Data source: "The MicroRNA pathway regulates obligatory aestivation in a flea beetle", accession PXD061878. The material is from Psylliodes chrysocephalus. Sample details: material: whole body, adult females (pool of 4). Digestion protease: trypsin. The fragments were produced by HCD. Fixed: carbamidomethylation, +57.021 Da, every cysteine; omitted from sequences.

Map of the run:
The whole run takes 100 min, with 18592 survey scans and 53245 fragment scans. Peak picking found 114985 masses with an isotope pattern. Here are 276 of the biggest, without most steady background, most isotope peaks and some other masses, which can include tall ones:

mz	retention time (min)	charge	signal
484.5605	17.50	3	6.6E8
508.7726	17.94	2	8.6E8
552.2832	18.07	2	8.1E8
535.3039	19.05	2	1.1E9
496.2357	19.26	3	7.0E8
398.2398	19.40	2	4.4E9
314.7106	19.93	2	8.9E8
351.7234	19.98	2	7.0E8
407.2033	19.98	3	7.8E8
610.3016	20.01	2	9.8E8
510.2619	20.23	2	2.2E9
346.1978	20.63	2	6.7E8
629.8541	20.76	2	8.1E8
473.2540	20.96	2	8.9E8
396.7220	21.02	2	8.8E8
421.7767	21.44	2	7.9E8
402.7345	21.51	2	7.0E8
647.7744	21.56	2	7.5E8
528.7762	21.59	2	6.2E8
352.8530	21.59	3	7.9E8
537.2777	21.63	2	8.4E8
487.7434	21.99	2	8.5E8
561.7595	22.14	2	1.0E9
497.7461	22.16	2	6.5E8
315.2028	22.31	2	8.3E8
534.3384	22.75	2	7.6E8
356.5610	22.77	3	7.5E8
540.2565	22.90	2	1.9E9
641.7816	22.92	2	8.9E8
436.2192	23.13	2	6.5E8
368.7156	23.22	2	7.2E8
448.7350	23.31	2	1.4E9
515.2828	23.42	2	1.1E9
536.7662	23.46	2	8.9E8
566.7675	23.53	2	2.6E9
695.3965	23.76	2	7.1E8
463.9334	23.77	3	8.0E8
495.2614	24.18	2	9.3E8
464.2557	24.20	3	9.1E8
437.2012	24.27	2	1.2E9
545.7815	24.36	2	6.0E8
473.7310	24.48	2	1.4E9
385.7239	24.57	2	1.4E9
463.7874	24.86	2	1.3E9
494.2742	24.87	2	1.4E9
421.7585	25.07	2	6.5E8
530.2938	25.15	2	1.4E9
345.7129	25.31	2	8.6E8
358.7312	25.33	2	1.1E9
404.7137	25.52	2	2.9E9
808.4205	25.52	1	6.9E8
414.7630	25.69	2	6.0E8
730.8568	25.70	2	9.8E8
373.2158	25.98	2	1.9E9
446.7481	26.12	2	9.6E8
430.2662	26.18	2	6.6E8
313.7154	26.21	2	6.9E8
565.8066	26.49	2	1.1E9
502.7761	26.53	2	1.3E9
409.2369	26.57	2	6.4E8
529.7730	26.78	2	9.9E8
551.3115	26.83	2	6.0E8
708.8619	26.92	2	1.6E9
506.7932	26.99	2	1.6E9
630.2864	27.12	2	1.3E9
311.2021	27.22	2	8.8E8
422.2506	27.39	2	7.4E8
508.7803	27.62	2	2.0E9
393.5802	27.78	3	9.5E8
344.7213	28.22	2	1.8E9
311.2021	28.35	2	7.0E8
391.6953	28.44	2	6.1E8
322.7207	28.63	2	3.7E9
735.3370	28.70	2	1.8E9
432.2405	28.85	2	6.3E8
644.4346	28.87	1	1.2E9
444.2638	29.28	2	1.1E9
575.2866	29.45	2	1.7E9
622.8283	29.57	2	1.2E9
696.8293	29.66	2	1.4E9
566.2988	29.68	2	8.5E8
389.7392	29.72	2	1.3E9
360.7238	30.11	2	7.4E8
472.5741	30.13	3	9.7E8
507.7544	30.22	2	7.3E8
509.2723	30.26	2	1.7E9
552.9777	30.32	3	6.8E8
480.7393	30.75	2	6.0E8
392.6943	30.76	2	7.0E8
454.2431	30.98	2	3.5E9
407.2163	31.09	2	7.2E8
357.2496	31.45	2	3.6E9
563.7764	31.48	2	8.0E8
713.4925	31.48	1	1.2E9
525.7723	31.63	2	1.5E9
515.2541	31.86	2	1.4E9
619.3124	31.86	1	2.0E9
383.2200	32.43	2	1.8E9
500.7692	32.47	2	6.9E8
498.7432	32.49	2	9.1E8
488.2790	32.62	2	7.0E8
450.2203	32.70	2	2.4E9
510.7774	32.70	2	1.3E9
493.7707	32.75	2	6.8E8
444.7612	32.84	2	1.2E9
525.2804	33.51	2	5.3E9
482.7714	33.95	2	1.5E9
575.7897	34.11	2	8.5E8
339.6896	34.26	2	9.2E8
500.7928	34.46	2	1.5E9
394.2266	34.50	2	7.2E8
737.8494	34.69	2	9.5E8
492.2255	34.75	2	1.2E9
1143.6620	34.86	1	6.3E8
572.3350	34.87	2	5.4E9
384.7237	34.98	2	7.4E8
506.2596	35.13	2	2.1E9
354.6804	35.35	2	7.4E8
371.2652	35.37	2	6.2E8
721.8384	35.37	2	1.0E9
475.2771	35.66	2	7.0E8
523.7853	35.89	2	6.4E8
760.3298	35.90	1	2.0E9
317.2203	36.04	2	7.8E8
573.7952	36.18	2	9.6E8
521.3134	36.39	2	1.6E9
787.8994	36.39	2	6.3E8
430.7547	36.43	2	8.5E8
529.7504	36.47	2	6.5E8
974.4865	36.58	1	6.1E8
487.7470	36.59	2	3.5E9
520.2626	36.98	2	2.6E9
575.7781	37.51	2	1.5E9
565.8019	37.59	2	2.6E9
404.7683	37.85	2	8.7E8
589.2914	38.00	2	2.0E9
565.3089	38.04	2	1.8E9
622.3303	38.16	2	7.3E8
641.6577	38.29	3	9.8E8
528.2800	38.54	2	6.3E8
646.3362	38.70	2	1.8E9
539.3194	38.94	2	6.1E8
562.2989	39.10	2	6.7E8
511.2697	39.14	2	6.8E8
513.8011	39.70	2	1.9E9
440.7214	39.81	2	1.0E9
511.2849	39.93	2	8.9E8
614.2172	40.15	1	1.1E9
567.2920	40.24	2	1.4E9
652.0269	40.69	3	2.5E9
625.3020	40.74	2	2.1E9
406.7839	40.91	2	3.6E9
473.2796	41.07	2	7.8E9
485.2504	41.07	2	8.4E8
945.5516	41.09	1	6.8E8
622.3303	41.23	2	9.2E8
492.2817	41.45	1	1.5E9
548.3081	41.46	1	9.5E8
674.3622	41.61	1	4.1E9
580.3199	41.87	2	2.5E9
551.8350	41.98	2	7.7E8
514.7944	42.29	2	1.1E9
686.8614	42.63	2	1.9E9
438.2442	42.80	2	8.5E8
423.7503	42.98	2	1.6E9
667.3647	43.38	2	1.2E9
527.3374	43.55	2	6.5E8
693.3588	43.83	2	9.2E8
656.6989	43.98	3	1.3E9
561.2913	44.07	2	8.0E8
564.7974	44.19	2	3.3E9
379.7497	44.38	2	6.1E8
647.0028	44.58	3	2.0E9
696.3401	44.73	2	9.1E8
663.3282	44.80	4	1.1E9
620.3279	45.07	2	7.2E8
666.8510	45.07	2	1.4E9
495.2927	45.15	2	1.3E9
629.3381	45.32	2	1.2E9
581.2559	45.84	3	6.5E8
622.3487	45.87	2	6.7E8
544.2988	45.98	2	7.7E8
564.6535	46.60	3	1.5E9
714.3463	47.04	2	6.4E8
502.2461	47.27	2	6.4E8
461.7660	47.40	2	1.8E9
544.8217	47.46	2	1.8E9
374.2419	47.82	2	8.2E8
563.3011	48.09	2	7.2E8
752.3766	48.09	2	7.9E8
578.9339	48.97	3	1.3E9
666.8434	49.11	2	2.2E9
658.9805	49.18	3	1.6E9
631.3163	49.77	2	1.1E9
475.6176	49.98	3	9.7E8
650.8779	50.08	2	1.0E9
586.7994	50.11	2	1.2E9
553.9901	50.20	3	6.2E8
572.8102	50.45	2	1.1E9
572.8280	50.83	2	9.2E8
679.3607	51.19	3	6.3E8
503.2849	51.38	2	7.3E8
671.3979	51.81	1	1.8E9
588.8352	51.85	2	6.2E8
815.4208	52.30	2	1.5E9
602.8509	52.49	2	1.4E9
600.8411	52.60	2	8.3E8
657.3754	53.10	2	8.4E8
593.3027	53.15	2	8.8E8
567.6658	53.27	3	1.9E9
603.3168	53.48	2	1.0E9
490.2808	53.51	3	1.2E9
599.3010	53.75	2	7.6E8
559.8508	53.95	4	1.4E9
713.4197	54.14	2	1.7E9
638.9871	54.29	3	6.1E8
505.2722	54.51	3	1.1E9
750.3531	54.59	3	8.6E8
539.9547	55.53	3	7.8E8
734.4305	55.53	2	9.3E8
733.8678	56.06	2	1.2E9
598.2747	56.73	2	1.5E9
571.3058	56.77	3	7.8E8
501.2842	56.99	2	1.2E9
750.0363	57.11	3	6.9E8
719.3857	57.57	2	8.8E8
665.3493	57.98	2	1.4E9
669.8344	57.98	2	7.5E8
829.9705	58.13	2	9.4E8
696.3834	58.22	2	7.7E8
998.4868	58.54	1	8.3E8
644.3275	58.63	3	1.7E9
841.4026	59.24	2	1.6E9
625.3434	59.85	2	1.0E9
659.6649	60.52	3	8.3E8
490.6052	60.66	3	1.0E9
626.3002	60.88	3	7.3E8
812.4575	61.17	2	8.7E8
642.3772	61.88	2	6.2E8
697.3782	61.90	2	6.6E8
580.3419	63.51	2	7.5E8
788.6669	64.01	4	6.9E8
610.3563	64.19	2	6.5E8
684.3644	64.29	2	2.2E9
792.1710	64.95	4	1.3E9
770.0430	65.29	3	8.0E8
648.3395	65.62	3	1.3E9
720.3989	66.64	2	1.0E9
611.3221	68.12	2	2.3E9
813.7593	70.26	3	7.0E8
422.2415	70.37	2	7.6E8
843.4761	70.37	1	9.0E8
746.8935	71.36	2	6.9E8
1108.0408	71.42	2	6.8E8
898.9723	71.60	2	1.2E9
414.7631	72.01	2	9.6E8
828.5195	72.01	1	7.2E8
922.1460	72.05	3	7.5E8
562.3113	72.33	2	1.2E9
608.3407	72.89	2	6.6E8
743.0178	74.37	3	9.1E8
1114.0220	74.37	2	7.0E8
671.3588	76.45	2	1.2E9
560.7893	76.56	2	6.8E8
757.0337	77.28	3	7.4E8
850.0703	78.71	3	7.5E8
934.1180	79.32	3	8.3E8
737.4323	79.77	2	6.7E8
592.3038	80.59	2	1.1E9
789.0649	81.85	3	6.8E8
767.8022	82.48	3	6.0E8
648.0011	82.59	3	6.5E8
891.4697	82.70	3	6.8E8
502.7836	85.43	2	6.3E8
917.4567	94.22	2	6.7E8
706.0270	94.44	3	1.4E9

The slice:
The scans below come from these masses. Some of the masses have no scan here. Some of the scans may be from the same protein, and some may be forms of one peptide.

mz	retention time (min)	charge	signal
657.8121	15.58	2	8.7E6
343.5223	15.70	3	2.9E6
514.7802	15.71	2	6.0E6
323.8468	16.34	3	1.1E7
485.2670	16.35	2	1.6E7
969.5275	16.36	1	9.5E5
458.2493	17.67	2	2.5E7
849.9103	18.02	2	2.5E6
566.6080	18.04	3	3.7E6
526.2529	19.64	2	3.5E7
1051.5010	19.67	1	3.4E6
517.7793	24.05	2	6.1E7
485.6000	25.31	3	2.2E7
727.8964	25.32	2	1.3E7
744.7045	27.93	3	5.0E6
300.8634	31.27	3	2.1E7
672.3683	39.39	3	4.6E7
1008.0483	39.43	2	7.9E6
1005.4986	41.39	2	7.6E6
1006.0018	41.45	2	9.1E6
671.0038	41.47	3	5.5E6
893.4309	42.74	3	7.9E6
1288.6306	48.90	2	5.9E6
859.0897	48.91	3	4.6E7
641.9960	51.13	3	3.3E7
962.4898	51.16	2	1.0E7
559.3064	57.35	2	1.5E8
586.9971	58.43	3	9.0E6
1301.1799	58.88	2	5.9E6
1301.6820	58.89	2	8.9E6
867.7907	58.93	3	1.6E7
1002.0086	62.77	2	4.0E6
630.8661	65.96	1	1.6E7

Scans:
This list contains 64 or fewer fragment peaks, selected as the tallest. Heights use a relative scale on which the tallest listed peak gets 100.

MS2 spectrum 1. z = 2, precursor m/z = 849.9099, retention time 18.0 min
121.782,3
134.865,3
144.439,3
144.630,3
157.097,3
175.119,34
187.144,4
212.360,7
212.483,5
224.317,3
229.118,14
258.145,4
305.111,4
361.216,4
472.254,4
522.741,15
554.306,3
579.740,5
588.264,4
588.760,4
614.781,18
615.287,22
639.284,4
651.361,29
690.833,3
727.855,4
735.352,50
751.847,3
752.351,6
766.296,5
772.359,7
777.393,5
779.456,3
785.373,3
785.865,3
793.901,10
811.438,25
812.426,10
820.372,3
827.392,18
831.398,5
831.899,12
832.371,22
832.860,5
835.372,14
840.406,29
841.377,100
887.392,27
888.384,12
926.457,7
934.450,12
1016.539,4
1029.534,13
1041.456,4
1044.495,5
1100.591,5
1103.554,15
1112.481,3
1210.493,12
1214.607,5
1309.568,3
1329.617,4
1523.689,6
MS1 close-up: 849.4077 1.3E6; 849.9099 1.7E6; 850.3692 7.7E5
Peptide candidates:
1. VEASNRDDTGTYTIR picked at isotope +1	more likely than not
From: non-specific serine/threonine protein kinase (PSYICH_LOCUS4557, A0A9P0CR31), if the peptide is right
Peak labels: y1 (175.119); b2 (229.118); y12-H2O^2 (690.833); y13^2 (735.352); b7 (772.359); y7 (811.438); p-H2O^2 (840.406); b8 (887.392); y8 (926.457); b12 (1309.568); b14 (1523.689)

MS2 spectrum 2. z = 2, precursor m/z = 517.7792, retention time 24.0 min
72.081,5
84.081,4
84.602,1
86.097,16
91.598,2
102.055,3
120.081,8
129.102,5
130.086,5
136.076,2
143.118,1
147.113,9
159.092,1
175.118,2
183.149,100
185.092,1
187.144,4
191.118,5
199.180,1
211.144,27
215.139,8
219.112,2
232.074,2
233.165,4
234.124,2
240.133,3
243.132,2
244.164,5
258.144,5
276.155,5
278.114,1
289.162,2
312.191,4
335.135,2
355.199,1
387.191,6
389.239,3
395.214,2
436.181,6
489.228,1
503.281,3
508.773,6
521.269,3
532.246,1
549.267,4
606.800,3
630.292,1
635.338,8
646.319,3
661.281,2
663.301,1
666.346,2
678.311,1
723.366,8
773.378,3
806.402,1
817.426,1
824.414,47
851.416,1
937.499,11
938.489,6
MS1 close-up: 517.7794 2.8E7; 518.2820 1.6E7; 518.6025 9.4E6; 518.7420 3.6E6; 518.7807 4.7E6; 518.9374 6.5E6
Peptide candidates:
1. PITGYNIEK	highly likely
2. PITGYQVEK	less likely
More than one sequence is compatible with the scan.
From: non-specific serine/threonine protein kinase (PSYICH_LOCUS4557, A0A9P0CR31)
Peak labels for the leading candidate: imm. K-NH3 (84.081); imm. L/I (86.097); imm. E (102.055); y1-H2O (129.102); y1-NH3 (130.086); imm. Y (136.076); y1 (147.113); a2 (183.149); int. IT-CO (187.144); b2 (211.144); int. IT (215.139); int. IE (243.132); y2-H2O (258.144); y2 (276.155); int. YN (278.114); b3 (312.191); int. GYN (335.135); y3 (389.239); int. TGYN (436.181); y4 (503.281); p-H2O^2 (508.773); b6 (646.319); y5 (666.346); y6 (723.366); y7-H2O (806.402); y7 (824.414); y8 (937.499)

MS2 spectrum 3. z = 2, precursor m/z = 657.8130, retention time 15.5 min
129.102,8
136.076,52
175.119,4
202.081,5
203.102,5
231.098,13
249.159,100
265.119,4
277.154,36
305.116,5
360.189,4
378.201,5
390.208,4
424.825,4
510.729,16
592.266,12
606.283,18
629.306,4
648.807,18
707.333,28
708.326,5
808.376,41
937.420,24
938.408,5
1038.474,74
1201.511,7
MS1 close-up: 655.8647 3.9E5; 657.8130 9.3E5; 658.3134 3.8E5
Peptide candidates:
1. IYTETTSENTR	almost certain
From: non-specific serine/threonine protein kinase (PSYICH_LOCUS4557, A0A9P0CR31)
Peak labels: imm. Y (136.076); y1 (175.119); int. TT (203.102); int. TE (231.098); a2 (249.159); int. YT (265.119); b2 (277.154); b3-H2O (360.189); b3 (378.201); y3 (390.208); y9-H2O^2 (510.729); y10-H2O^2 (592.266); y5 (606.283); p-H2O^2 (648.807); y6 (707.333); y7 (808.376); y8 (937.420); y9 (1038.474)

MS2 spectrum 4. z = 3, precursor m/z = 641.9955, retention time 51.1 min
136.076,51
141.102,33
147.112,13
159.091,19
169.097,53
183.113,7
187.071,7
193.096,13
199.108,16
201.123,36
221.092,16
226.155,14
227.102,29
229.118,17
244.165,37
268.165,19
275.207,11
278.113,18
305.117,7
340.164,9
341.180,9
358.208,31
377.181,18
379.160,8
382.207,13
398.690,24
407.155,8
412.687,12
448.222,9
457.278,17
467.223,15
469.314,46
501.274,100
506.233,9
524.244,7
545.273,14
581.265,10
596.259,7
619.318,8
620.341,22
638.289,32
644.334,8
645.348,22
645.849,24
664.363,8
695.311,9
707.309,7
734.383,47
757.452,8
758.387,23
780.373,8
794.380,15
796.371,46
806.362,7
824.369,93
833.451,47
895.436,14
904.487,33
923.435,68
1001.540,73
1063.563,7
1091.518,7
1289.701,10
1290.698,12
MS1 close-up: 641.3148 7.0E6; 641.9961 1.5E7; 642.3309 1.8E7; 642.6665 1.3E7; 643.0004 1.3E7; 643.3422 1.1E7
Peptide candidates:
1. DLTHGGGWVPAVNYVNPK	almost certain
From: non-specific serine/threonine protein kinase (PSYICH_LOCUS4557, A0A9P0CR31)
Peak labels: imm. Y (136.076); int. PA-CO (141.102); y1 (147.112); imm. W (159.091); int. PA (169.097); a2 (201.123); y2-H2O (226.155); b2 (229.118); y2 (244.165); int. VPA (268.165); int. NY (278.113); y3-NH3 (341.180); y3 (358.208); int. VNY (377.181); int. PAVN (382.207); b8^2 (412.687); y4 (457.278); b4 (467.223); y9^2 (501.274); b5-H2O (506.233); b5 (524.244); int. PAVNY (545.273); b6 (581.265); y5 (620.341); b7 (638.289); y6 (734.383); a8 (796.371); b8-H2O (806.362); b8 (824.369); y7 (833.451); a9 (895.436); y8 (904.487); b9 (923.435); y9 (1001.540); b11 (1091.518)

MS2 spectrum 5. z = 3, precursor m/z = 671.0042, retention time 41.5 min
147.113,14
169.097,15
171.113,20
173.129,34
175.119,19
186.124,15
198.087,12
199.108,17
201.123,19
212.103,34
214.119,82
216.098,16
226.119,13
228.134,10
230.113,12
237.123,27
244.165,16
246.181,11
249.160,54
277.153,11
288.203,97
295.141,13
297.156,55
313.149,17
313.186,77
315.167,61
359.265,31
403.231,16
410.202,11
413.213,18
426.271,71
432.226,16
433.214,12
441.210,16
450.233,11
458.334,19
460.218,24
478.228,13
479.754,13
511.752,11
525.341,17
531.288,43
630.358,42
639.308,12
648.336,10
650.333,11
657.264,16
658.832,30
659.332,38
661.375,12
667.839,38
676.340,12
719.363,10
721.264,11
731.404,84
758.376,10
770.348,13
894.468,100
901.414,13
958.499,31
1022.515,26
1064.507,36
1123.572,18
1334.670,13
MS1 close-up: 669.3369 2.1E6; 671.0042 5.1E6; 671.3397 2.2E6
Peptide candidates:
1. VNTYPTPNTQYTVQDLR picked at isotope +1	almost certain
From: non-specific serine/threonine protein kinase (PSYICH_LOCUS4557, A0A9P0CR31)
Peak labels: int. PT-CO (171.113); int. TV-CO (173.129); y1 (175.119); a2 (186.124); int. NT-H2O (198.087); int. PT (199.108); int. TV (201.123); int. PN (212.103); b2 (214.119); int. NT (216.098); int. VQ (228.134); int. TQ (230.113); y2 (288.203); int. TPN-H2O (295.141); b3-H2O (297.156); int. TPN (313.149); b3 (315.167); y3 (403.231); int. PTPN (410.202); int. PNTQ (441.210); a4 (450.233); b4-H2O (460.218); b4 (478.228); y4 (531.288); y5 (630.358); int. PTPNTQ (639.308); y11-H2O^2 (658.832); y11-NH3^2 (659.332); y11^2 (667.839); y6 (731.404); y13-NH3^2 (758.376); y7 (894.468); y9 (1123.572); y11 (1334.670)

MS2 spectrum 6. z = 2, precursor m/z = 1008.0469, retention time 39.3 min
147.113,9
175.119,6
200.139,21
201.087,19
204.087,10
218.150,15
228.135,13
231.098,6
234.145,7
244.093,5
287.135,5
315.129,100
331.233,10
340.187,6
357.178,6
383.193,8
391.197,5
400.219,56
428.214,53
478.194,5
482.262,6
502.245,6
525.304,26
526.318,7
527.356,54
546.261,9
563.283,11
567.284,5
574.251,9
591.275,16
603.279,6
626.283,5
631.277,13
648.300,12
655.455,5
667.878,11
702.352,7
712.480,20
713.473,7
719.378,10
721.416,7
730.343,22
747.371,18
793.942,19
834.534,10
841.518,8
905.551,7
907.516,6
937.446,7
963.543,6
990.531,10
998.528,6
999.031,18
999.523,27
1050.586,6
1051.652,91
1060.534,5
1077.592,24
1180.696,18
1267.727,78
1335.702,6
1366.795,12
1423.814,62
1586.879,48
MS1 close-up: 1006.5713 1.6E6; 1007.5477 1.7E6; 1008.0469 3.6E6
Peptide candidates:
1. AENIYGVSEPLEGKPVIAK picked at isotope +1	almost certain
From: non-specific serine/threonine protein kinase (PSYICH_LOCUS4557, A0A9P0CR31)
Peak labels: y1 (147.113); y2-H2O (200.139); b2 (201.087); y2 (218.150); int. NI (228.135); int. EN (244.093); a3 (287.135); b3 (315.129); y3 (331.233); int. EPL (340.187); int. ENI (357.178); int. NIY (391.197); a4 (400.219); b4 (428.214); int. PLEGK (525.304); y5 (527.356); a5 (563.283); b5-NH3 (574.251); b5 (591.275); b6-NH3 (631.277); b6 (648.300); y6 (655.455); a7 (719.378); b7-NH3 (730.343); b7 (747.371); y15^2 (793.942); y8 (841.518); y17^2 (907.516); p-NH3^2 (999.031); y10 (1051.652); y11 (1180.696); y12 (1267.727); y13 (1366.795); y14 (1423.814); y15 (1586.879)

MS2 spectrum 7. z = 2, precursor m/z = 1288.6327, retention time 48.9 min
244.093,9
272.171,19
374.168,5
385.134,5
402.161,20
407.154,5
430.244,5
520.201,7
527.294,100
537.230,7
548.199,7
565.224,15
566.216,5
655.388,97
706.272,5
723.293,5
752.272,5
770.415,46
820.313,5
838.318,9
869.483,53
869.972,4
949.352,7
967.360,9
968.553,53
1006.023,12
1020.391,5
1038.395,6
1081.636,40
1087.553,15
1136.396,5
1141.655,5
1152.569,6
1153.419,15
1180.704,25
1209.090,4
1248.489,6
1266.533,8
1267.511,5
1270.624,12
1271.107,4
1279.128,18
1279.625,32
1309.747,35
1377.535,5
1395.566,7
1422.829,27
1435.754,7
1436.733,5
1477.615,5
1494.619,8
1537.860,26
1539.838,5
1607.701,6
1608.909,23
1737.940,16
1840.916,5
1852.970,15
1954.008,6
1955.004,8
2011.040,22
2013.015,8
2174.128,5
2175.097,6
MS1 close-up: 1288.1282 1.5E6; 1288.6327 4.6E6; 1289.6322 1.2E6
Peptide candidates:
1. ASNEYGTDEADIEVIVVDKPGTPR picked at isotope +1	almost certain
From: non-specific serine/threonine protein kinase (PSYICH_LOCUS4557, A0A9P0CR31)
Peak labels: int. NE (244.093); y2 (272.171); a4 (374.168); b4-NH3 (385.134); b4 (402.161); int. NEY (407.154); y4 (430.244); y5 (527.294); a5 (537.230); b5-NH3 (548.199); b5 (565.224); y6 (655.388); b7-NH3 (706.272); b7 (723.293); y7 (770.415); b8-H2O (820.313); b8 (838.318); y8 (869.483); b9-H2O (949.352); b9 (967.360); y9 (968.553); y19^2 (1006.023); b10-H2O (1020.391); b10 (1038.395); y10 (1081.636); y20^2 (1087.553); b11-NH3 (1136.396); b11 (1153.419); y11 (1180.704); y22^2 (1209.090); b12-H2O (1248.489); p-H2O^2 (1279.128); p-NH3^2 (1279.625); y12 (1309.747); b13-H2O (1377.535); b13 (1395.566); y13 (1422.829); b14-NH3 (1477.615); b14 (1494.619); y14 (1537.860); b15 (1607.701); y15 (1608.909); y16 (1737.940); y17 (1852.970); y18 (1954.008); y18 isotope (1955.004); y19 (2011.040)

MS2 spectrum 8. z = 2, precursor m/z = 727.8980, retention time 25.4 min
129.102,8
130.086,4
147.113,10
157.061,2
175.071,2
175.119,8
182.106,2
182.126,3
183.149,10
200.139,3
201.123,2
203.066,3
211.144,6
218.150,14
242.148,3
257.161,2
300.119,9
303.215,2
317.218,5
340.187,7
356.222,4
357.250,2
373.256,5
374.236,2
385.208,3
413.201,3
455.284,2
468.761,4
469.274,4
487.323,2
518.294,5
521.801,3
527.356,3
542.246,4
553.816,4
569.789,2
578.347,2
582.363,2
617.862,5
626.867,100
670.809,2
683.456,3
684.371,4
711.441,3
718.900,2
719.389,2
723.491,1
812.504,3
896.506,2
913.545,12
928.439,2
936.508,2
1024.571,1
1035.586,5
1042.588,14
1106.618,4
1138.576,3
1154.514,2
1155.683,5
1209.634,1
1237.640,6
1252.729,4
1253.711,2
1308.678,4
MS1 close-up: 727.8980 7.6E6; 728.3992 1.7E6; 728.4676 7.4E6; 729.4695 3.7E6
Peptide candidates:
1. SDPLETERPIVAK	almost certain
From: non-specific serine/threonine protein kinase (PSYICH_LOCUS4557, A0A9P0CR31)
Peak labels: y1-H2O (129.102); y1-NH3 (130.086); y1 (147.113); a2 (175.071); int. PL-CO (183.149); y2-H2O (200.139); y2-NH3 (201.123); b2 (203.066); int. PL (211.144); y2 (218.150); b3 (300.119); y3 (317.218); int. PLE (340.187); a4 (385.208); b4 (413.201); y9^2 (521.801); y5 (527.356); b5 (542.246); b10^2 (569.789); y10^2 (578.347); y11-H2O^2 (617.862); y11^2 (626.867); y6 (683.456); p-NH3^2 (719.389); y7 (812.504); y8 (913.545); b8 (928.439); y9-H2O (1024.571); y9 (1042.588); b10 (1138.576); y10 (1155.683); b11 (1237.640); y11 (1252.729); b12 (1308.678)

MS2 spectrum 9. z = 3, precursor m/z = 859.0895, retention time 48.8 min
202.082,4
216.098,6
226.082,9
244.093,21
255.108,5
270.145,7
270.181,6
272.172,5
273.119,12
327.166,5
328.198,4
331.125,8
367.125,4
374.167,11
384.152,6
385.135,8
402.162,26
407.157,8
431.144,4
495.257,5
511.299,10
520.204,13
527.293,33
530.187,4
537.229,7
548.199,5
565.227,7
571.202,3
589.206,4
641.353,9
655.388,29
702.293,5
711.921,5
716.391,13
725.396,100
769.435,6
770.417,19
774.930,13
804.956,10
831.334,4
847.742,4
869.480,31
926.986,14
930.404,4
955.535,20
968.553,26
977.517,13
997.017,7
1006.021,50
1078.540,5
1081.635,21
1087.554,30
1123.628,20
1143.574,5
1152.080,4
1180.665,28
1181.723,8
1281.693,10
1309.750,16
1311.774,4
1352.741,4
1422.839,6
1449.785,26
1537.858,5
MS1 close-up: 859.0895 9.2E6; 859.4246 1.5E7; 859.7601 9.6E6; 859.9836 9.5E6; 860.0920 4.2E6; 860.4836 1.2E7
Peptide candidates:
1. ASNEYGTDEADIEVIVVDKPGTPR	almost certain
From: non-specific serine/threonine protein kinase (PSYICH_LOCUS4557, A0A9P0CR31)
Peak labels: int. SN (202.082); int. NE-CO (216.098); int. NE-H2O (226.082); int. NE (244.093); b3-H2O (255.108); y2 (272.172); b3 (273.119); y6^2 (328.198); int. SNE (331.125); a4 (374.167); b4-H2O (384.152); b4-NH3 (385.135); b4 (402.162); int. NEY (407.157); int. DEAD (431.144); y5 (527.293); a5 (537.229); b5-NH3 (548.199); b5 (565.227); y6 (655.388); y13^2 (711.921); y14^2 (769.435); y7 (770.417); y15^2 (804.956); y8 (869.480); y17^2 (926.986); y9 (968.553); y18^2 (977.517); y19-H2O^2 (997.017); y19^2 (1006.021); y20-H2O^2 (1078.540); y10 (1081.635); y20^2 (1087.554); y21^2 (1152.080); y12 (1309.750); y13 (1422.839); y14 (1537.858)

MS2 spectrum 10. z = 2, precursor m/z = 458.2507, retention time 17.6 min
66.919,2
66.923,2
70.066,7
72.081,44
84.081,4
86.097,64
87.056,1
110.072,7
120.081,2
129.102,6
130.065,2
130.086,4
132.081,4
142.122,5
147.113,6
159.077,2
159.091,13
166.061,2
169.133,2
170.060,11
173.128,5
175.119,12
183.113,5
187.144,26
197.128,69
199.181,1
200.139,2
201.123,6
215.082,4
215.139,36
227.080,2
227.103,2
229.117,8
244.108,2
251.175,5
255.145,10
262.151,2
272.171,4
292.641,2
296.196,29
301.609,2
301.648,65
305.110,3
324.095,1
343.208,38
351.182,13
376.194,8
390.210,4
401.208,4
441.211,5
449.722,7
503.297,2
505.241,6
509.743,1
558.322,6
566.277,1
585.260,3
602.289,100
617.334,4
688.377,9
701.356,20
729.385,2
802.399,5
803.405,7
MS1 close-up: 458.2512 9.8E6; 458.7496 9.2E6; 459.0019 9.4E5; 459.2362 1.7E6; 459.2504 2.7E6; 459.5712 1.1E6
Peptide candidates:
1. ITVPESNR	almost certain
From: non-specific serine/threonine protein kinase (PSYICH_LOCUS4557, A0A9P0CR31)
Peak labels: imm. P (70.066); imm. V (72.081); imm. L/I (86.097); imm. N (87.056); int. TV-CO (173.128); y1 (175.119); int. TV-H2O (183.113); a2 (187.144); b2-H2O (197.128); int. TV (201.123); b2 (215.139); int. PE (227.103); y5-H2O^2 (292.641); b3-H2O (296.196); y5^2 (301.648); y6^2 (351.182); y3 (376.194); y4 (505.241); y5-NH3 (585.260); y5 (602.289); y6 (701.356); y7 (802.399)
Probable co-eluting peptide: LDANLQSR, 2+, precursor 458.75. Ions: b2 (229.117); y2 (262.151); y3 (390.210); y4 (503.297); y5 (617.334); y6 (688.377); y7 (803.405)

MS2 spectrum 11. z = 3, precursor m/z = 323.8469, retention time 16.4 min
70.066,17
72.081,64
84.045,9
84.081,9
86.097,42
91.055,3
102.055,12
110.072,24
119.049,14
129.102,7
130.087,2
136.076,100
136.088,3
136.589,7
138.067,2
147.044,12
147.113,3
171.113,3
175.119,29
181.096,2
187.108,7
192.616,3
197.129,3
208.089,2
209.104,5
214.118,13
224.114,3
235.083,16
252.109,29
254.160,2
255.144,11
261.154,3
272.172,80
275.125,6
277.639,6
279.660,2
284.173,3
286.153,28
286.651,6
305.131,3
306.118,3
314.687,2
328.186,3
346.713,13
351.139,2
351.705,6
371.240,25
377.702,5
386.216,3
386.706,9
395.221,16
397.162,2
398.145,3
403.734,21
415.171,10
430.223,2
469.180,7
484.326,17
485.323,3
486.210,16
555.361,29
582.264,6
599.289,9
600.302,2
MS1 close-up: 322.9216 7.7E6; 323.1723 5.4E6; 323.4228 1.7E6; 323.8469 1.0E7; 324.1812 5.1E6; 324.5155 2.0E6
Peptide candidates:
1. YNHAIVPR	almost certain
From: non-specific serine/threonine protein kinase (PSYICH_LOCUS4557, A0A9P0CR31)
Peak labels: imm. P (70.066); imm. V (72.081); imm. L/I (86.097); imm. H (110.072); imm. Y (136.076); y2^2 (136.589); y1 (175.119); int. VP (197.129); b3^2 (208.089); int. HA (209.104); int. NH-CO (224.114); int. NH (252.109); y2-H2O (254.160); y2-NH3 (255.144); y2 (272.172); y6^2 (346.713); y3 (371.240); y7-NH3^2 (395.221); b3-H2O (397.162); b3-NH3 (398.145); y7^2 (403.734); b3 (415.171); b4-NH3 (469.180); y4 (484.326); b4 (486.210); y5 (555.361); b5-NH3 (582.264); b5 (599.289)

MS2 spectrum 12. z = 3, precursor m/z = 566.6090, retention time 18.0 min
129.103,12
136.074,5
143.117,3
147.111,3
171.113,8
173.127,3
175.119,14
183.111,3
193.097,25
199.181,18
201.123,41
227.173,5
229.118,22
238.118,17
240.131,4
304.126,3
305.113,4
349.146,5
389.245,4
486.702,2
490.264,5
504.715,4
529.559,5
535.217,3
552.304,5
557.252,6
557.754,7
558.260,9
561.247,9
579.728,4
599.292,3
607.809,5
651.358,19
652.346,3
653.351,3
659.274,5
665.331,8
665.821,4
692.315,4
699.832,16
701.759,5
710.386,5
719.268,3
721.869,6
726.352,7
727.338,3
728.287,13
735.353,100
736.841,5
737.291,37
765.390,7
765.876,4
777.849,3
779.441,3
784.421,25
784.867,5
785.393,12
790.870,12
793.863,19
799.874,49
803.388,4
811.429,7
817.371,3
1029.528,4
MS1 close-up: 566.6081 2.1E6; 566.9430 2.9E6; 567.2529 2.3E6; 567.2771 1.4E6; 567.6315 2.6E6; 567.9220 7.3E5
Peptide candidates:
1. VEASNRDDTGTYTIR	almost certain
From: non-specific serine/threonine protein kinase (PSYICH_LOCUS4557, A0A9P0CR31)
Peak labels: imm. Y (136.074); y1 (175.119); a2 (201.123); b2 (229.118); y3 (389.245); y4 (552.304); y10^2 (599.292); y5 (653.351); y12^2 (699.832); y6 (710.386); y13-H2O^2 (726.352); y13^2 (735.353); y14-H2O^2 (790.870); y14^2 (799.874); y7 (811.429)

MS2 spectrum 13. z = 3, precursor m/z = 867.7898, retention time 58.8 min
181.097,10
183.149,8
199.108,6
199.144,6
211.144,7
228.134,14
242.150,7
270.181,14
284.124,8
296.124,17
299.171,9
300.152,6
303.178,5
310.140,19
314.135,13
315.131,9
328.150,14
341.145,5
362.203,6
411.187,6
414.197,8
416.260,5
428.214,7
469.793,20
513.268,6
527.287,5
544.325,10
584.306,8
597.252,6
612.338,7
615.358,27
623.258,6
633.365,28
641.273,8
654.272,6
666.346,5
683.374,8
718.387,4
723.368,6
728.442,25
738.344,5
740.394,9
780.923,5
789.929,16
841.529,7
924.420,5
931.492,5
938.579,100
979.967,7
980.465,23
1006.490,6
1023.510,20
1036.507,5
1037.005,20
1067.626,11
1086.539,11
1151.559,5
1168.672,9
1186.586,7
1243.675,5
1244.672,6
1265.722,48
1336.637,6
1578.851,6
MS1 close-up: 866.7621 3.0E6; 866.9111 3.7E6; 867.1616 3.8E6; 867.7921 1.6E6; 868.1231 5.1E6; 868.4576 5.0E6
Peptide candidates:
1. VVAVNEAGPGEPSEPTEPIIAQLQR	almost certain
From: non-specific serine/threonine protein kinase (PSYICH_LOCUS4557, A0A9P0CR31)
Peak labels: int. PT-H2O (181.097); int. PI-CO (183.149); int. PT (199.108); b2 (199.144); int. PI (211.144); int. QL (242.150); b3 (270.181); int. PGE (284.124); int. EPS-H2O (296.124); y2 (303.178); int. EPT-H2O (310.140); int. EPS (314.135); int. NEA (315.131); int. EPT (328.150); int. GPGE (341.145); int. PSEP (411.187); int. AVNE (414.197); y3 (416.260); y8^2 (469.793); y4 (544.325); int. PGEPSE (597.252); b6 (612.338); y5 (615.358); y11^2 (633.365); b7-NH3 (666.346); b7 (683.374); b8-NH3 (723.368); y6 (728.442); b8 (740.394); y14-H2O^2 (780.923); y14^2 (789.929); y7 (841.529); y17^2 (931.492); y8 (938.579); b11-NH3 (1006.490); b11 (1023.510); y9 (1067.626); y10 (1168.672); y11 (1265.722); b14 (1336.637); y14 (1578.851)

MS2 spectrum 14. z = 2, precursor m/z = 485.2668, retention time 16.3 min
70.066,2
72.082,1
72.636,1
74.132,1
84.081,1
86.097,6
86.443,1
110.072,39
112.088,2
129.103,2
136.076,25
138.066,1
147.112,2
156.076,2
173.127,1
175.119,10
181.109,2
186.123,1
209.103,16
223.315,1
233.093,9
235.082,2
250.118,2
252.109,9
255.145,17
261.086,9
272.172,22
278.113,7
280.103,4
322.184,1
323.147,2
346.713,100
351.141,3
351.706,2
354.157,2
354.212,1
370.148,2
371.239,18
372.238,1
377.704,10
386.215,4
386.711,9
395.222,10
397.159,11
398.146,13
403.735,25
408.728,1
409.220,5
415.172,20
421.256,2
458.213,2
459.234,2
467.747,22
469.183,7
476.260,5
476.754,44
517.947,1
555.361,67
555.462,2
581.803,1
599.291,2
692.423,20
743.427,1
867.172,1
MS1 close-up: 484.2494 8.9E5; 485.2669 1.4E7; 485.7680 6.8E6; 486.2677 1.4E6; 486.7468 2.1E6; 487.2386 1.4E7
The same neutral mass as scan 11, at another charge and at about the same time. The peaks in common include that scan's b3, b5, y1, y2, y3, y5, y6^2 and y7^2.
Peptide candidates:
1. YNHAIVPR	almost certain
From: non-specific serine/threonine protein kinase (PSYICH_LOCUS4557, A0A9P0CR31)
Peak labels: imm. P (70.066); imm. V (72.082); imm. L/I (86.097); imm. H (110.072); imm. R-NH3 (112.088); imm. Y (136.076); y1 (175.119); int. HA-CO (181.109); int. HA (209.103); a2 (250.118); int. NH (252.109); y2-NH3 (255.145); b2-NH3 (261.086); y2 (272.172); b2 (278.113); int. NHA (323.147); y6^2 (346.713); y3-NH3 (354.212); y3 (371.239); y7-NH3^2 (395.222); b3-H2O (397.159); b3-NH3 (398.146); y7^2 (403.735); b3 (415.172); int. HAIV (421.256); b4-NH3 (469.183); p-H2O^2 (476.260); p-NH3^2 (476.754); y5 (555.361); b5 (599.291); y6 (692.423)

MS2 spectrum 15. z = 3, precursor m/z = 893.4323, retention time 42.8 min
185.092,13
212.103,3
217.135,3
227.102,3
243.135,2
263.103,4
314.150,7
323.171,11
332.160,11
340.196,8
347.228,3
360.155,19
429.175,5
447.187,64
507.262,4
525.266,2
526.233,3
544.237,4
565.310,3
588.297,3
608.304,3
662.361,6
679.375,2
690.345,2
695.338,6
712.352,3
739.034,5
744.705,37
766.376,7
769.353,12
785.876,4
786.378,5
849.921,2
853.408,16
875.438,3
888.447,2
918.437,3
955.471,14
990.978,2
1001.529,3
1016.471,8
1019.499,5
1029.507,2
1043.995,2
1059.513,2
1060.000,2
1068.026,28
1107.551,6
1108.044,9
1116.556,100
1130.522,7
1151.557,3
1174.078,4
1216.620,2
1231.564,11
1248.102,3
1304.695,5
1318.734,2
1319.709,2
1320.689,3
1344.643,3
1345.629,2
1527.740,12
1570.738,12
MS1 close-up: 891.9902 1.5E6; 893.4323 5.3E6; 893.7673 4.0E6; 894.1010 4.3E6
Peptide candidates:
1. SPFDPPGAPNKPEITNYSASTCSLK	almost certain
From: non-specific serine/threonine protein kinase (PSYICH_LOCUS4557, A0A9P0CR31)
Peak labels: b2 (185.092); int. PN (212.103); int. PE (227.102); int. EI (243.135); int. FD (263.103); b3-H2O (314.150); int. PPGA (323.171); b3 (332.160); int. PNK (340.196); y3 (347.228); int. PFD (360.155); b4-H2O (429.175); b4 (447.187); y4 (507.262); b5-H2O (526.233); b5 (544.237); int. PGAPNK (565.310); y5 (608.304); int. PNKPEI (679.375); y6 (695.338); y7 (766.376); b8 (769.353); y14^2 (785.876); y14^2 isotope (786.378); y15^2 (849.921); y8 (853.408); y17^2 (955.471); y18^2 (990.978); y9 (1016.471); y19^2 (1019.499); y20-NH3^2 (1059.513); y20^2 (1068.026); y21-H2O^2 (1107.551); y21-NH3^2 (1108.044); y21^2 (1116.556); y10 (1130.522); y22^2 (1174.078); y11 (1231.564); y12 (1344.643); y14 (1570.738)

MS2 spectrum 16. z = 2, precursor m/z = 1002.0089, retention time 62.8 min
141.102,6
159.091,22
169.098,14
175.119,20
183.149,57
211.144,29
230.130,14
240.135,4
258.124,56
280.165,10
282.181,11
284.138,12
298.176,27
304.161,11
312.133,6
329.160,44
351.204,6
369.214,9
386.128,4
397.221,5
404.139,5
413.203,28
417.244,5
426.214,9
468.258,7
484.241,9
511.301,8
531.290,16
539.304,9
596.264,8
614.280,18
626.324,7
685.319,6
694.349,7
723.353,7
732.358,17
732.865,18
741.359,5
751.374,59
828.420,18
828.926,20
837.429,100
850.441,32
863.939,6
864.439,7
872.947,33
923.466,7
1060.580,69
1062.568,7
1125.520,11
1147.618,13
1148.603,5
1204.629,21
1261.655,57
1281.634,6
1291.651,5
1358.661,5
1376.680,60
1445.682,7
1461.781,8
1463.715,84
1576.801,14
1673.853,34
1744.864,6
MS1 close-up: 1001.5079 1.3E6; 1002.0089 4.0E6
Peptide candidates:
1. WAAPISN(deam)GGSPIVGYNIER picked at isotope +1	highly likely
From: non-specific serine/threonine protein kinase (PSYICH_LOCUS4557, A0A9P0CR31)
Peak labels: int. AP-CO (141.102); imm. W (159.091); int. AP (169.098); y1 (175.119); int. PI-CO (183.149); int. PI (211.144); a2 (230.130); int. AAP (240.135); b2 (258.124); int. PIS-H2O (280.165); int. API (282.181); int. PIS (298.176); y2 (304.161); b3 (329.160); int. APIS (369.214); int. PISN(deam) (413.203); y3 (417.244); b4 (426.214); a5 (511.301); y4 (531.290); b5 (539.304); b6 (626.324); y5 (694.349); b7-H2O (723.353); y14^2 (732.358); y14^2 isotope (732.865); b7 (741.359); y6 (751.374); y16-H2O^2 (828.420); y16-H2O^2 isotope (828.926); y16^2 (837.429); y7 (850.441); y17-H2O^2 (863.939); y17-NH3^2 (864.439); y17^2 (872.947); y9 (1060.580); y10 (1147.618); y11 (1204.629); y12 (1261.655); y13-H2O (1358.661); y13 (1376.680); y14 (1463.715); y15 (1576.801); y16 (1673.853)

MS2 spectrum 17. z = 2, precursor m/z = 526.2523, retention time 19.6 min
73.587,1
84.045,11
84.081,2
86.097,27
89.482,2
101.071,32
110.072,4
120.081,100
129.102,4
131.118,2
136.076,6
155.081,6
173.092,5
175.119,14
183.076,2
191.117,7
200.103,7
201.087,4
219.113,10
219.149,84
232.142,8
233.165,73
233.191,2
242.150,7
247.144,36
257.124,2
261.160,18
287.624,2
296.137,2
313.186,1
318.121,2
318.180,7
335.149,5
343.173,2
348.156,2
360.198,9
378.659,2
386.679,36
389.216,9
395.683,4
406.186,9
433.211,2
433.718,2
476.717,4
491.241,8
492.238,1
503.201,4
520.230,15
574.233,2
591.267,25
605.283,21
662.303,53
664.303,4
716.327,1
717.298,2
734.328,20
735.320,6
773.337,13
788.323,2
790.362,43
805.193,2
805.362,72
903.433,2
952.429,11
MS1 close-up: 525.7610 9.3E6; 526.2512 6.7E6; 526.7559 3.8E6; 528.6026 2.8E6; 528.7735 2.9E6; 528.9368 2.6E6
Peptide candidates:
1. VFAENMQGR	almost certain
From: non-specific serine/threonine protein kinase (PSYICH_LOCUS4557, A0A9P0CR31)
Peak labels: imm. E-H2O (84.045); imm. Q (101.071); imm. F (120.081); int. AE-CO (173.092); y1 (175.119); int. AE-H2O (183.076); int. FA-CO (191.117); int. AE (201.087); int. FA (219.113); a2 (219.149); y2 (232.142); b2 (247.144); b3 (318.180); y3-NH3 (343.173); int. FAE (348.156); y3 (360.198); y8^2 (476.717); y4 (491.241); y5 (605.283); y6-H2O (716.327); y6-NH3 (717.298); y6 (734.328); y7-NH3 (788.323); y7 (805.362); y8 (952.429)
Probable co-eluting peptide: FLQAANACR, 2+, precursor 525.76. Ions: b2 (261.160); y2 (335.149); b3 (389.216); y3 (406.186); y4 (520.230); y5 (591.267); y6 (662.303); y7 (790.362)

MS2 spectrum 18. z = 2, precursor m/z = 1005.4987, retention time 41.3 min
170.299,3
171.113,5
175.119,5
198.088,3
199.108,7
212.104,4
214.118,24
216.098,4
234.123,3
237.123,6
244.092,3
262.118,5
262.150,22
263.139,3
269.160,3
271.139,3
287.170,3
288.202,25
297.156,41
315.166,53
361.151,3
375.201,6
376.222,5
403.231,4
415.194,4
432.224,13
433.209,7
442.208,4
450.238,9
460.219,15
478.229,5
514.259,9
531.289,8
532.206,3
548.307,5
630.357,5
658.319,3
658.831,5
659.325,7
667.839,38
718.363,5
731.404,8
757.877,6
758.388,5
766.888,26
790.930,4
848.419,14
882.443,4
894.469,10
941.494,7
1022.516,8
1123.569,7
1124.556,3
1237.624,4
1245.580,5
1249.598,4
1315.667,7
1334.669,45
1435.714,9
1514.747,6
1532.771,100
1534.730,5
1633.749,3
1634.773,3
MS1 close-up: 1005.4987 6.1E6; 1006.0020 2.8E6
Peptide candidates:
1. VNTYPTPNTQYTVQDLR	almost certain
From: non-specific serine/threonine protein kinase (PSYICH_LOCUS4557, A0A9P0CR31)
Peak labels: int. PT-CO (171.113); y1 (175.119); int. NT-H2O (198.088); int. PT (199.108); int. PN (212.104); b2 (214.118); int. NT (216.098); int. QD (244.092); a3 (287.170); y2 (288.202); b3-H2O (297.156); b3 (315.166); y3 (403.231); a4 (450.238); b4-H2O (460.219); b4 (478.229); y4-NH3 (514.259); y4 (531.289); y5 (630.357); b6-H2O (658.319); y11-H2O^2 (658.831); y11-NH3^2 (659.325); y11^2 (667.839); y12^2 (718.363); y6 (731.404); y13-H2O^2 (757.877); y13^2 (766.888); y14^2 (848.419); y7 (894.469); y9 (1123.569); y10 (1237.624); y11 (1334.669); y12 (1435.714); y13-H2O (1514.747); y13 (1532.771)

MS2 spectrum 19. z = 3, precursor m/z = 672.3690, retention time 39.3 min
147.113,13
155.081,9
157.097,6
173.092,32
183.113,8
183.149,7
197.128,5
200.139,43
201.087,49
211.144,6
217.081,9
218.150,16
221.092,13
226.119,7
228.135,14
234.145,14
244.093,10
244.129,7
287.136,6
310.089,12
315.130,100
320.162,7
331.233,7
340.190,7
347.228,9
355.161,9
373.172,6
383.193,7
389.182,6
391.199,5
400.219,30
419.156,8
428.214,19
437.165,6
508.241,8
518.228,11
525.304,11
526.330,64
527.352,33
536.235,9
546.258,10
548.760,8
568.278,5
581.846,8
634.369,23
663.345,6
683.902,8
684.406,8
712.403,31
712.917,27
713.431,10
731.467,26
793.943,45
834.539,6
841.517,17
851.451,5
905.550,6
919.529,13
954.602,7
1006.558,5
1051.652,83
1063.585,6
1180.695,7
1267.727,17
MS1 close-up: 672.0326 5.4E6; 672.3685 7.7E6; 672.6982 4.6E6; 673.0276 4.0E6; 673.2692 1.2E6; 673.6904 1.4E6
Peptide candidates:
1. AENIYGVSEPLEGKPVIAK picked at isotope +1	almost certain
From: non-specific serine/threonine protein kinase (PSYICH_LOCUS4557, A0A9P0CR31)
Peak labels: y1 (147.113); int. GV (157.097); a2 (173.092); int. PL-CO (183.149); int. PV (197.128); y2-H2O (200.139); b2 (201.087); int. PL (211.144); int. SE (217.081); y2 (218.150); int. YG (221.092); int. GVS-H2O (226.119); int. NI (228.135); int. EN (244.093); int. GVS (244.129); a3 (287.136); b3 (315.130); int. YGV (320.162); y3 (331.233); int. EPL (340.190); int. GVSE (373.172); int. NIY (391.199); a4 (400.219); b4 (428.214); int. PLEGK (525.304); y10^2 (526.330); y5 (527.352); y11-H2O^2 (581.846); y12^2 (634.369); y13^2 (683.902); y13^2 isotope (684.406); y15^2 (793.943); y8 (841.517); y9 (954.602); y10 (1051.652); y11 (1180.695); y12 (1267.727)

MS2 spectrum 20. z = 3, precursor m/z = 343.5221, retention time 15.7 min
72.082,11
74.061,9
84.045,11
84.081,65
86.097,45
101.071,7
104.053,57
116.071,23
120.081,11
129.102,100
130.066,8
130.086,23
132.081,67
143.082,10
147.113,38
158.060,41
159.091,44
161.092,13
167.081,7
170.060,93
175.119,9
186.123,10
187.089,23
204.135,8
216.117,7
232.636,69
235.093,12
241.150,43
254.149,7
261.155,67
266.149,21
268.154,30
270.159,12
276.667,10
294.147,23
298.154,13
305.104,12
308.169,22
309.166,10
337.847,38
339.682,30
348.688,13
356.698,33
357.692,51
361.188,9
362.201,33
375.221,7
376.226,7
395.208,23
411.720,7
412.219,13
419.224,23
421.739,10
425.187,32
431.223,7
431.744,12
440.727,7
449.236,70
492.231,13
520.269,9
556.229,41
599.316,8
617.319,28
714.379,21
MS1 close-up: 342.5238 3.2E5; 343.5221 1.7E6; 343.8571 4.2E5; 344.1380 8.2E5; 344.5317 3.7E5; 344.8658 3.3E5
Peptide candidates:
1. WKPPASTGGK	almost certain
From: non-specific serine/threonine protein kinase (PSYICH_LOCUS4557, A0A9P0CR31)
Peak labels: y1^2 (74.061); imm. K-NH3 (84.081); y1-H2O (129.102); y1-NH3 (130.086); y1 (147.113); imm. W (159.091); y2-H2O (186.123); y2 (204.135); y5-H2O^2 (216.117); y3 (261.155); int. PPA (266.149); b2-NH3 (298.154); y7^2 (309.166); p-NH3^3 (337.847); y8-H2O^2 (348.688); y8^2 (357.692); y4 (362.201); b3-NH3 (395.208); y9^2 (421.739); y5-H2O (431.223); y5 (449.236); y6 (520.269); y7-H2O (599.316); y7 (617.319); y8 (714.379)

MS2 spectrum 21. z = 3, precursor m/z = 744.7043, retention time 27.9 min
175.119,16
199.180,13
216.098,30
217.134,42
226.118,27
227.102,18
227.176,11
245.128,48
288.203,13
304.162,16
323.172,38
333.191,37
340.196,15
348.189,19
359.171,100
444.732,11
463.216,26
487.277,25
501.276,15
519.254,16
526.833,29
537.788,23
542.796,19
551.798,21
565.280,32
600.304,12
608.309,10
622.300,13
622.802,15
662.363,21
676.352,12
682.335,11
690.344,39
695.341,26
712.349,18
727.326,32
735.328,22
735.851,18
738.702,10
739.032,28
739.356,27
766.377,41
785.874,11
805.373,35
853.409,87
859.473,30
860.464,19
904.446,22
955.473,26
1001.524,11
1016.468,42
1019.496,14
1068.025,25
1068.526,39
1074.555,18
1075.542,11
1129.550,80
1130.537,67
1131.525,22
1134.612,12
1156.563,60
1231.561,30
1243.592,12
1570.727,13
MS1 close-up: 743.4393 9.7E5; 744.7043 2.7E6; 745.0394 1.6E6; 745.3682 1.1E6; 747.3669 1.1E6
Compared with scan 15, the neutral mass is about 446.18 Da lighter. Shared peaks include that scan's y8, y9, y11, y14, y14^2, y17^2, y19^2 and y20^2. Moved by the same mass: scan 15's b8 to 323.172 (b4 here).
Peptide candidates:
1. PPGAPNKPEITNYSASTCSLK	almost certain
From: non-specific serine/threonine protein kinase (PSYICH_LOCUS4557, A0A9P0CR31)
Peak labels: int. PGA (226.118); y4-H2O^2 (245.128); b4 (323.172); int. PNK (340.196); b9^2 (444.732); b10^2 (501.276); b11-H2O^2 (542.796); b11^2 (551.798); b12-NH3^2 (600.304); y5 (608.309); b7 (662.363); b13^2 (690.344); y6 (695.341); y20^3 (712.349); p-H2O^3 (738.702); p-NH3^3 (739.032); y7 (766.377); y14^2 (785.874); y8 (853.409); y17^2 (955.473); b10 (1001.524); y9 (1016.468); y19^2 (1019.496); y20^2 (1068.025); y20^2 isotope (1068.526); y11 (1231.561); y14 (1570.727)

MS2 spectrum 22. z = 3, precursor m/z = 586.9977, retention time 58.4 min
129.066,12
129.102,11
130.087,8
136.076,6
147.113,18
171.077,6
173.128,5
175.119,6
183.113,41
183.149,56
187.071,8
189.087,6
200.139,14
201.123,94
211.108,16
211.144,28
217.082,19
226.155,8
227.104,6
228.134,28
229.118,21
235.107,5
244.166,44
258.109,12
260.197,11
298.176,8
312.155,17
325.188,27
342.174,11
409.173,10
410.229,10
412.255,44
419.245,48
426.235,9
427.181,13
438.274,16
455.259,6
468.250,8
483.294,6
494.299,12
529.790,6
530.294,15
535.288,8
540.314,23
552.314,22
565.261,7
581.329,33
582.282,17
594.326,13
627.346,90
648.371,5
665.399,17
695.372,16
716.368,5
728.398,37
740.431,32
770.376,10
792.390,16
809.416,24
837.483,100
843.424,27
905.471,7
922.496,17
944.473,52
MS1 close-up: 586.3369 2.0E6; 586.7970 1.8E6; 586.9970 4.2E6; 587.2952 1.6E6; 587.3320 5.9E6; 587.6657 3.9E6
Peptide candidates:
1. AGEPININIPLSGAPAPK	almost certain
From: non-specific serine/threonine protein kinase (PSYICH_LOCUS4557, A0A9P0CR31)
Peak labels: b2 (129.066); y1-H2O (129.102); y1-NH3 (130.087); y1 (147.113); int. LS-CO (173.128); int. LS-H2O (183.113); int. PI-CO (183.149); int. GE (187.071); int. IN-CO (200.139); int. LS (201.123); int. PI (211.144); y2-H2O (226.155); int. EP (227.104); int. IN (228.134); y2 (244.166); b3 (258.109); y3-NH3 (298.176); int. PIN (325.188); int. NIN (342.174); y4 (412.255); y9^2 (419.245); int. PLSGA (426.235); int. PINI (438.274); int. ININ (455.259); b5 (468.250); y5 (483.294); y6 (540.314); int. PININ (552.314); b6-NH3 (565.261); y7 (627.346); int. PININI (665.399); b7 (695.372); y8 (740.431); b8-NH3 (792.390); b8 (809.416); y9 (837.483); b9-NH3 (905.471); b9 (922.496)

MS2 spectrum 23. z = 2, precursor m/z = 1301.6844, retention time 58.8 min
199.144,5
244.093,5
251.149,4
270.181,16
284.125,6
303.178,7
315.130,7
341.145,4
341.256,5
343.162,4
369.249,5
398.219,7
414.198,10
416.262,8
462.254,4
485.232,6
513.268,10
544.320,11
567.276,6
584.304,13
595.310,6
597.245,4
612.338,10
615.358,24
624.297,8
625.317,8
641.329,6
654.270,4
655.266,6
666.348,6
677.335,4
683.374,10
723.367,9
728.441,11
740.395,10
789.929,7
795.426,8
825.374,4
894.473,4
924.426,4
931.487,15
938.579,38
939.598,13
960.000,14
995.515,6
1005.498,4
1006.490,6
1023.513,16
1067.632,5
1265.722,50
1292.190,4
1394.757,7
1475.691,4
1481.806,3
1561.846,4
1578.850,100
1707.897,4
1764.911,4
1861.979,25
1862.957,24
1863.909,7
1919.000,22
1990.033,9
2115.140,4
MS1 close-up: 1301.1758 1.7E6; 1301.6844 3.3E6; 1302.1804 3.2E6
Peptide candidates:
1. VVAVNEAGPGEPSEPTEPIIAQLQR picked at isotope +1	almost certain
From: non-specific serine/threonine protein kinase (PSYICH_LOCUS4557, A0A9P0CR31)
Peak labels: b2 (199.144); int. NE (244.093); b3 (270.181); int. PGE (284.125); y2 (303.178); int. NEA (315.130); int. GPGE (341.145); a4 (341.256); int. VNE (343.162); b4 (369.249); int. AVNE (414.198); y3 (416.262); y4 (544.320); b6-NH3 (595.310); b6 (612.338); y5 (615.358); b7-NH3 (666.348); b7 (683.374); b8-NH3 (723.367); y6 (728.441); b8 (740.395); y14^2 (789.929); b10 (894.473); y17^2 (931.487); y8 (938.579); y18^2 (960.000); y19^2 (995.515); b11-H2O (1005.498); b11-NH3 (1006.490); b11 (1023.513); y9 (1067.632); y11 (1265.722); y12 (1394.757); y13 (1481.806); y14 (1578.850); y15 (1707.897); y16 (1764.911); y17 (1861.979); y18 (1919.000); y19 (1990.033)

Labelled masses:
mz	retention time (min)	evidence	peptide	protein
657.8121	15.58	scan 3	IYTETTSENTR	non-specific serine/threonine protein kinase (A0A9P0CR31)
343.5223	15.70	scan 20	WKPPASTGGK	non-specific serine/threonine protein kinase (A0A9P0CR31)
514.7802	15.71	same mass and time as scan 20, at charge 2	WKPPASTGGK	non-specific serine/threonine protein kinase (A0A9P0CR31)
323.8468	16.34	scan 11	YNHAIVPR	non-specific serine/threonine protein kinase (A0A9P0CR31)
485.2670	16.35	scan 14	YNHAIVPR	non-specific serine/threonine protein kinase (A0A9P0CR31)
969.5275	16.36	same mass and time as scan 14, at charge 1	YNHAIVPR	non-specific serine/threonine protein kinase (A0A9P0CR31)
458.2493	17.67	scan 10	ITVPESNR	non-specific serine/threonine protein kinase (A0A9P0CR31)
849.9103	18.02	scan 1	VEASNRDDTGTYTIR picked at isotope +1 (uncertain)	non-specific serine/threonine protein kinase (A0A9P0CR31), if the peptide is right
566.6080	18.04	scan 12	VEASNRDDTGTYTIR	non-specific serine/threonine protein kinase (A0A9P0CR31)
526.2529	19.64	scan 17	VFAENMQGR	non-specific serine/threonine protein kinase (A0A9P0CR31)
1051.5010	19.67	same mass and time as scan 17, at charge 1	VFAENMQGR	non-specific serine/threonine protein kinase (A0A9P0CR31)
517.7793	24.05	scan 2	PITGYNIEK	non-specific serine/threonine protein kinase (A0A9P0CR31)
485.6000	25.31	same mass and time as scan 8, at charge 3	SDPLETERPIVAK	non-specific serine/threonine protein kinase (A0A9P0CR31)
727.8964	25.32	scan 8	SDPLETERPIVAK	non-specific serine/threonine protein kinase (A0A9P0CR31)
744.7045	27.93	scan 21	PPGAPNKPEITNYSASTCSLK	non-specific serine/threonine protein kinase (A0A9P0CR31)
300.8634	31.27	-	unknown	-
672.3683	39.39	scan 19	AENIYGVSEPLEGKPVIAK picked at isotope +1	non-specific serine/threonine protein kinase (A0A9P0CR31)
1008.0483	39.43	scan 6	AENIYGVSEPLEGKPVIAK picked at isotope +1	non-specific serine/threonine protein kinase (A0A9P0CR31)
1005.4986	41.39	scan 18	VNTYPTPNTQYTVQDLR	non-specific serine/threonine protein kinase (A0A9P0CR31)
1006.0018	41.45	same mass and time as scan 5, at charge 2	VNTYPTPNTQYTVQDLR picked at isotope +1	non-specific serine/threonine protein kinase (A0A9P0CR31)
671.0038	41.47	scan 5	VNTYPTPNTQYTVQDLR picked at isotope +1	non-specific serine/threonine protein kinase (A0A9P0CR31)
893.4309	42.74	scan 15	SPFDPPGAPNKPEITNYSASTCSLK	non-specific serine/threonine protein kinase (A0A9P0CR31)
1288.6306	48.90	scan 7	ASNEYGTDEADIEVIVVDKPGTPR picked at isotope +1	non-specific serine/threonine protein kinase (A0A9P0CR31)
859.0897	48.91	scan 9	ASNEYGTDEADIEVIVVDKPGTPR	non-specific serine/threonine protein kinase (A0A9P0CR31)
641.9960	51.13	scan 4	DLTHGGGWVPAVNYVNPK	non-specific serine/threonine protein kinase (A0A9P0CR31)
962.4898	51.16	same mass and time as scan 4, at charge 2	DLTHGGGWVPAVNYVNPK	non-specific serine/threonine protein kinase (A0A9P0CR31)
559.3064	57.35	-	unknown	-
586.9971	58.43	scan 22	AGEPININIPLSGAPAPK	non-specific serine/threonine protein kinase (A0A9P0CR31)
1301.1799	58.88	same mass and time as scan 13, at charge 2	VVAVNEAGPGEPSEPTEPIIAQLQR	non-specific serine/threonine protein kinase (A0A9P0CR31)
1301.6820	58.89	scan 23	VVAVNEAGPGEPSEPTEPIIAQLQR picked at isotope +1	non-specific serine/threonine protein kinase (A0A9P0CR31)
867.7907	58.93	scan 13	VVAVNEAGPGEPSEPTEPIIAQLQR	non-specific serine/threonine protein kinase (A0A9P0CR31)
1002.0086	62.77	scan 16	WAAPISN(deam)GGSPIVGYNIER picked at isotope +1	non-specific serine/threonine protein kinase (A0A9P0CR31)
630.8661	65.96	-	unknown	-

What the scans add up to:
- Scans 2, 3, 4, 5, 6, 7, 8, 9, 10, 11, 12, 13, 14, 15, 16, 17, 18, 19, 20, 21, 22 and 23: 17 peptides of non-specific serine/threonine protein kinase (PSYICH_LOCUS4557, A0A9P0CR31). These scans cover residues 5956-5981, 5992-6013, 6039-6057, 6136-6153, 6161-6179, 6182-6220, 6292-6354, 6364-6380 and 6389-6413 of its 8904 residues. Scan 1 may belong here too.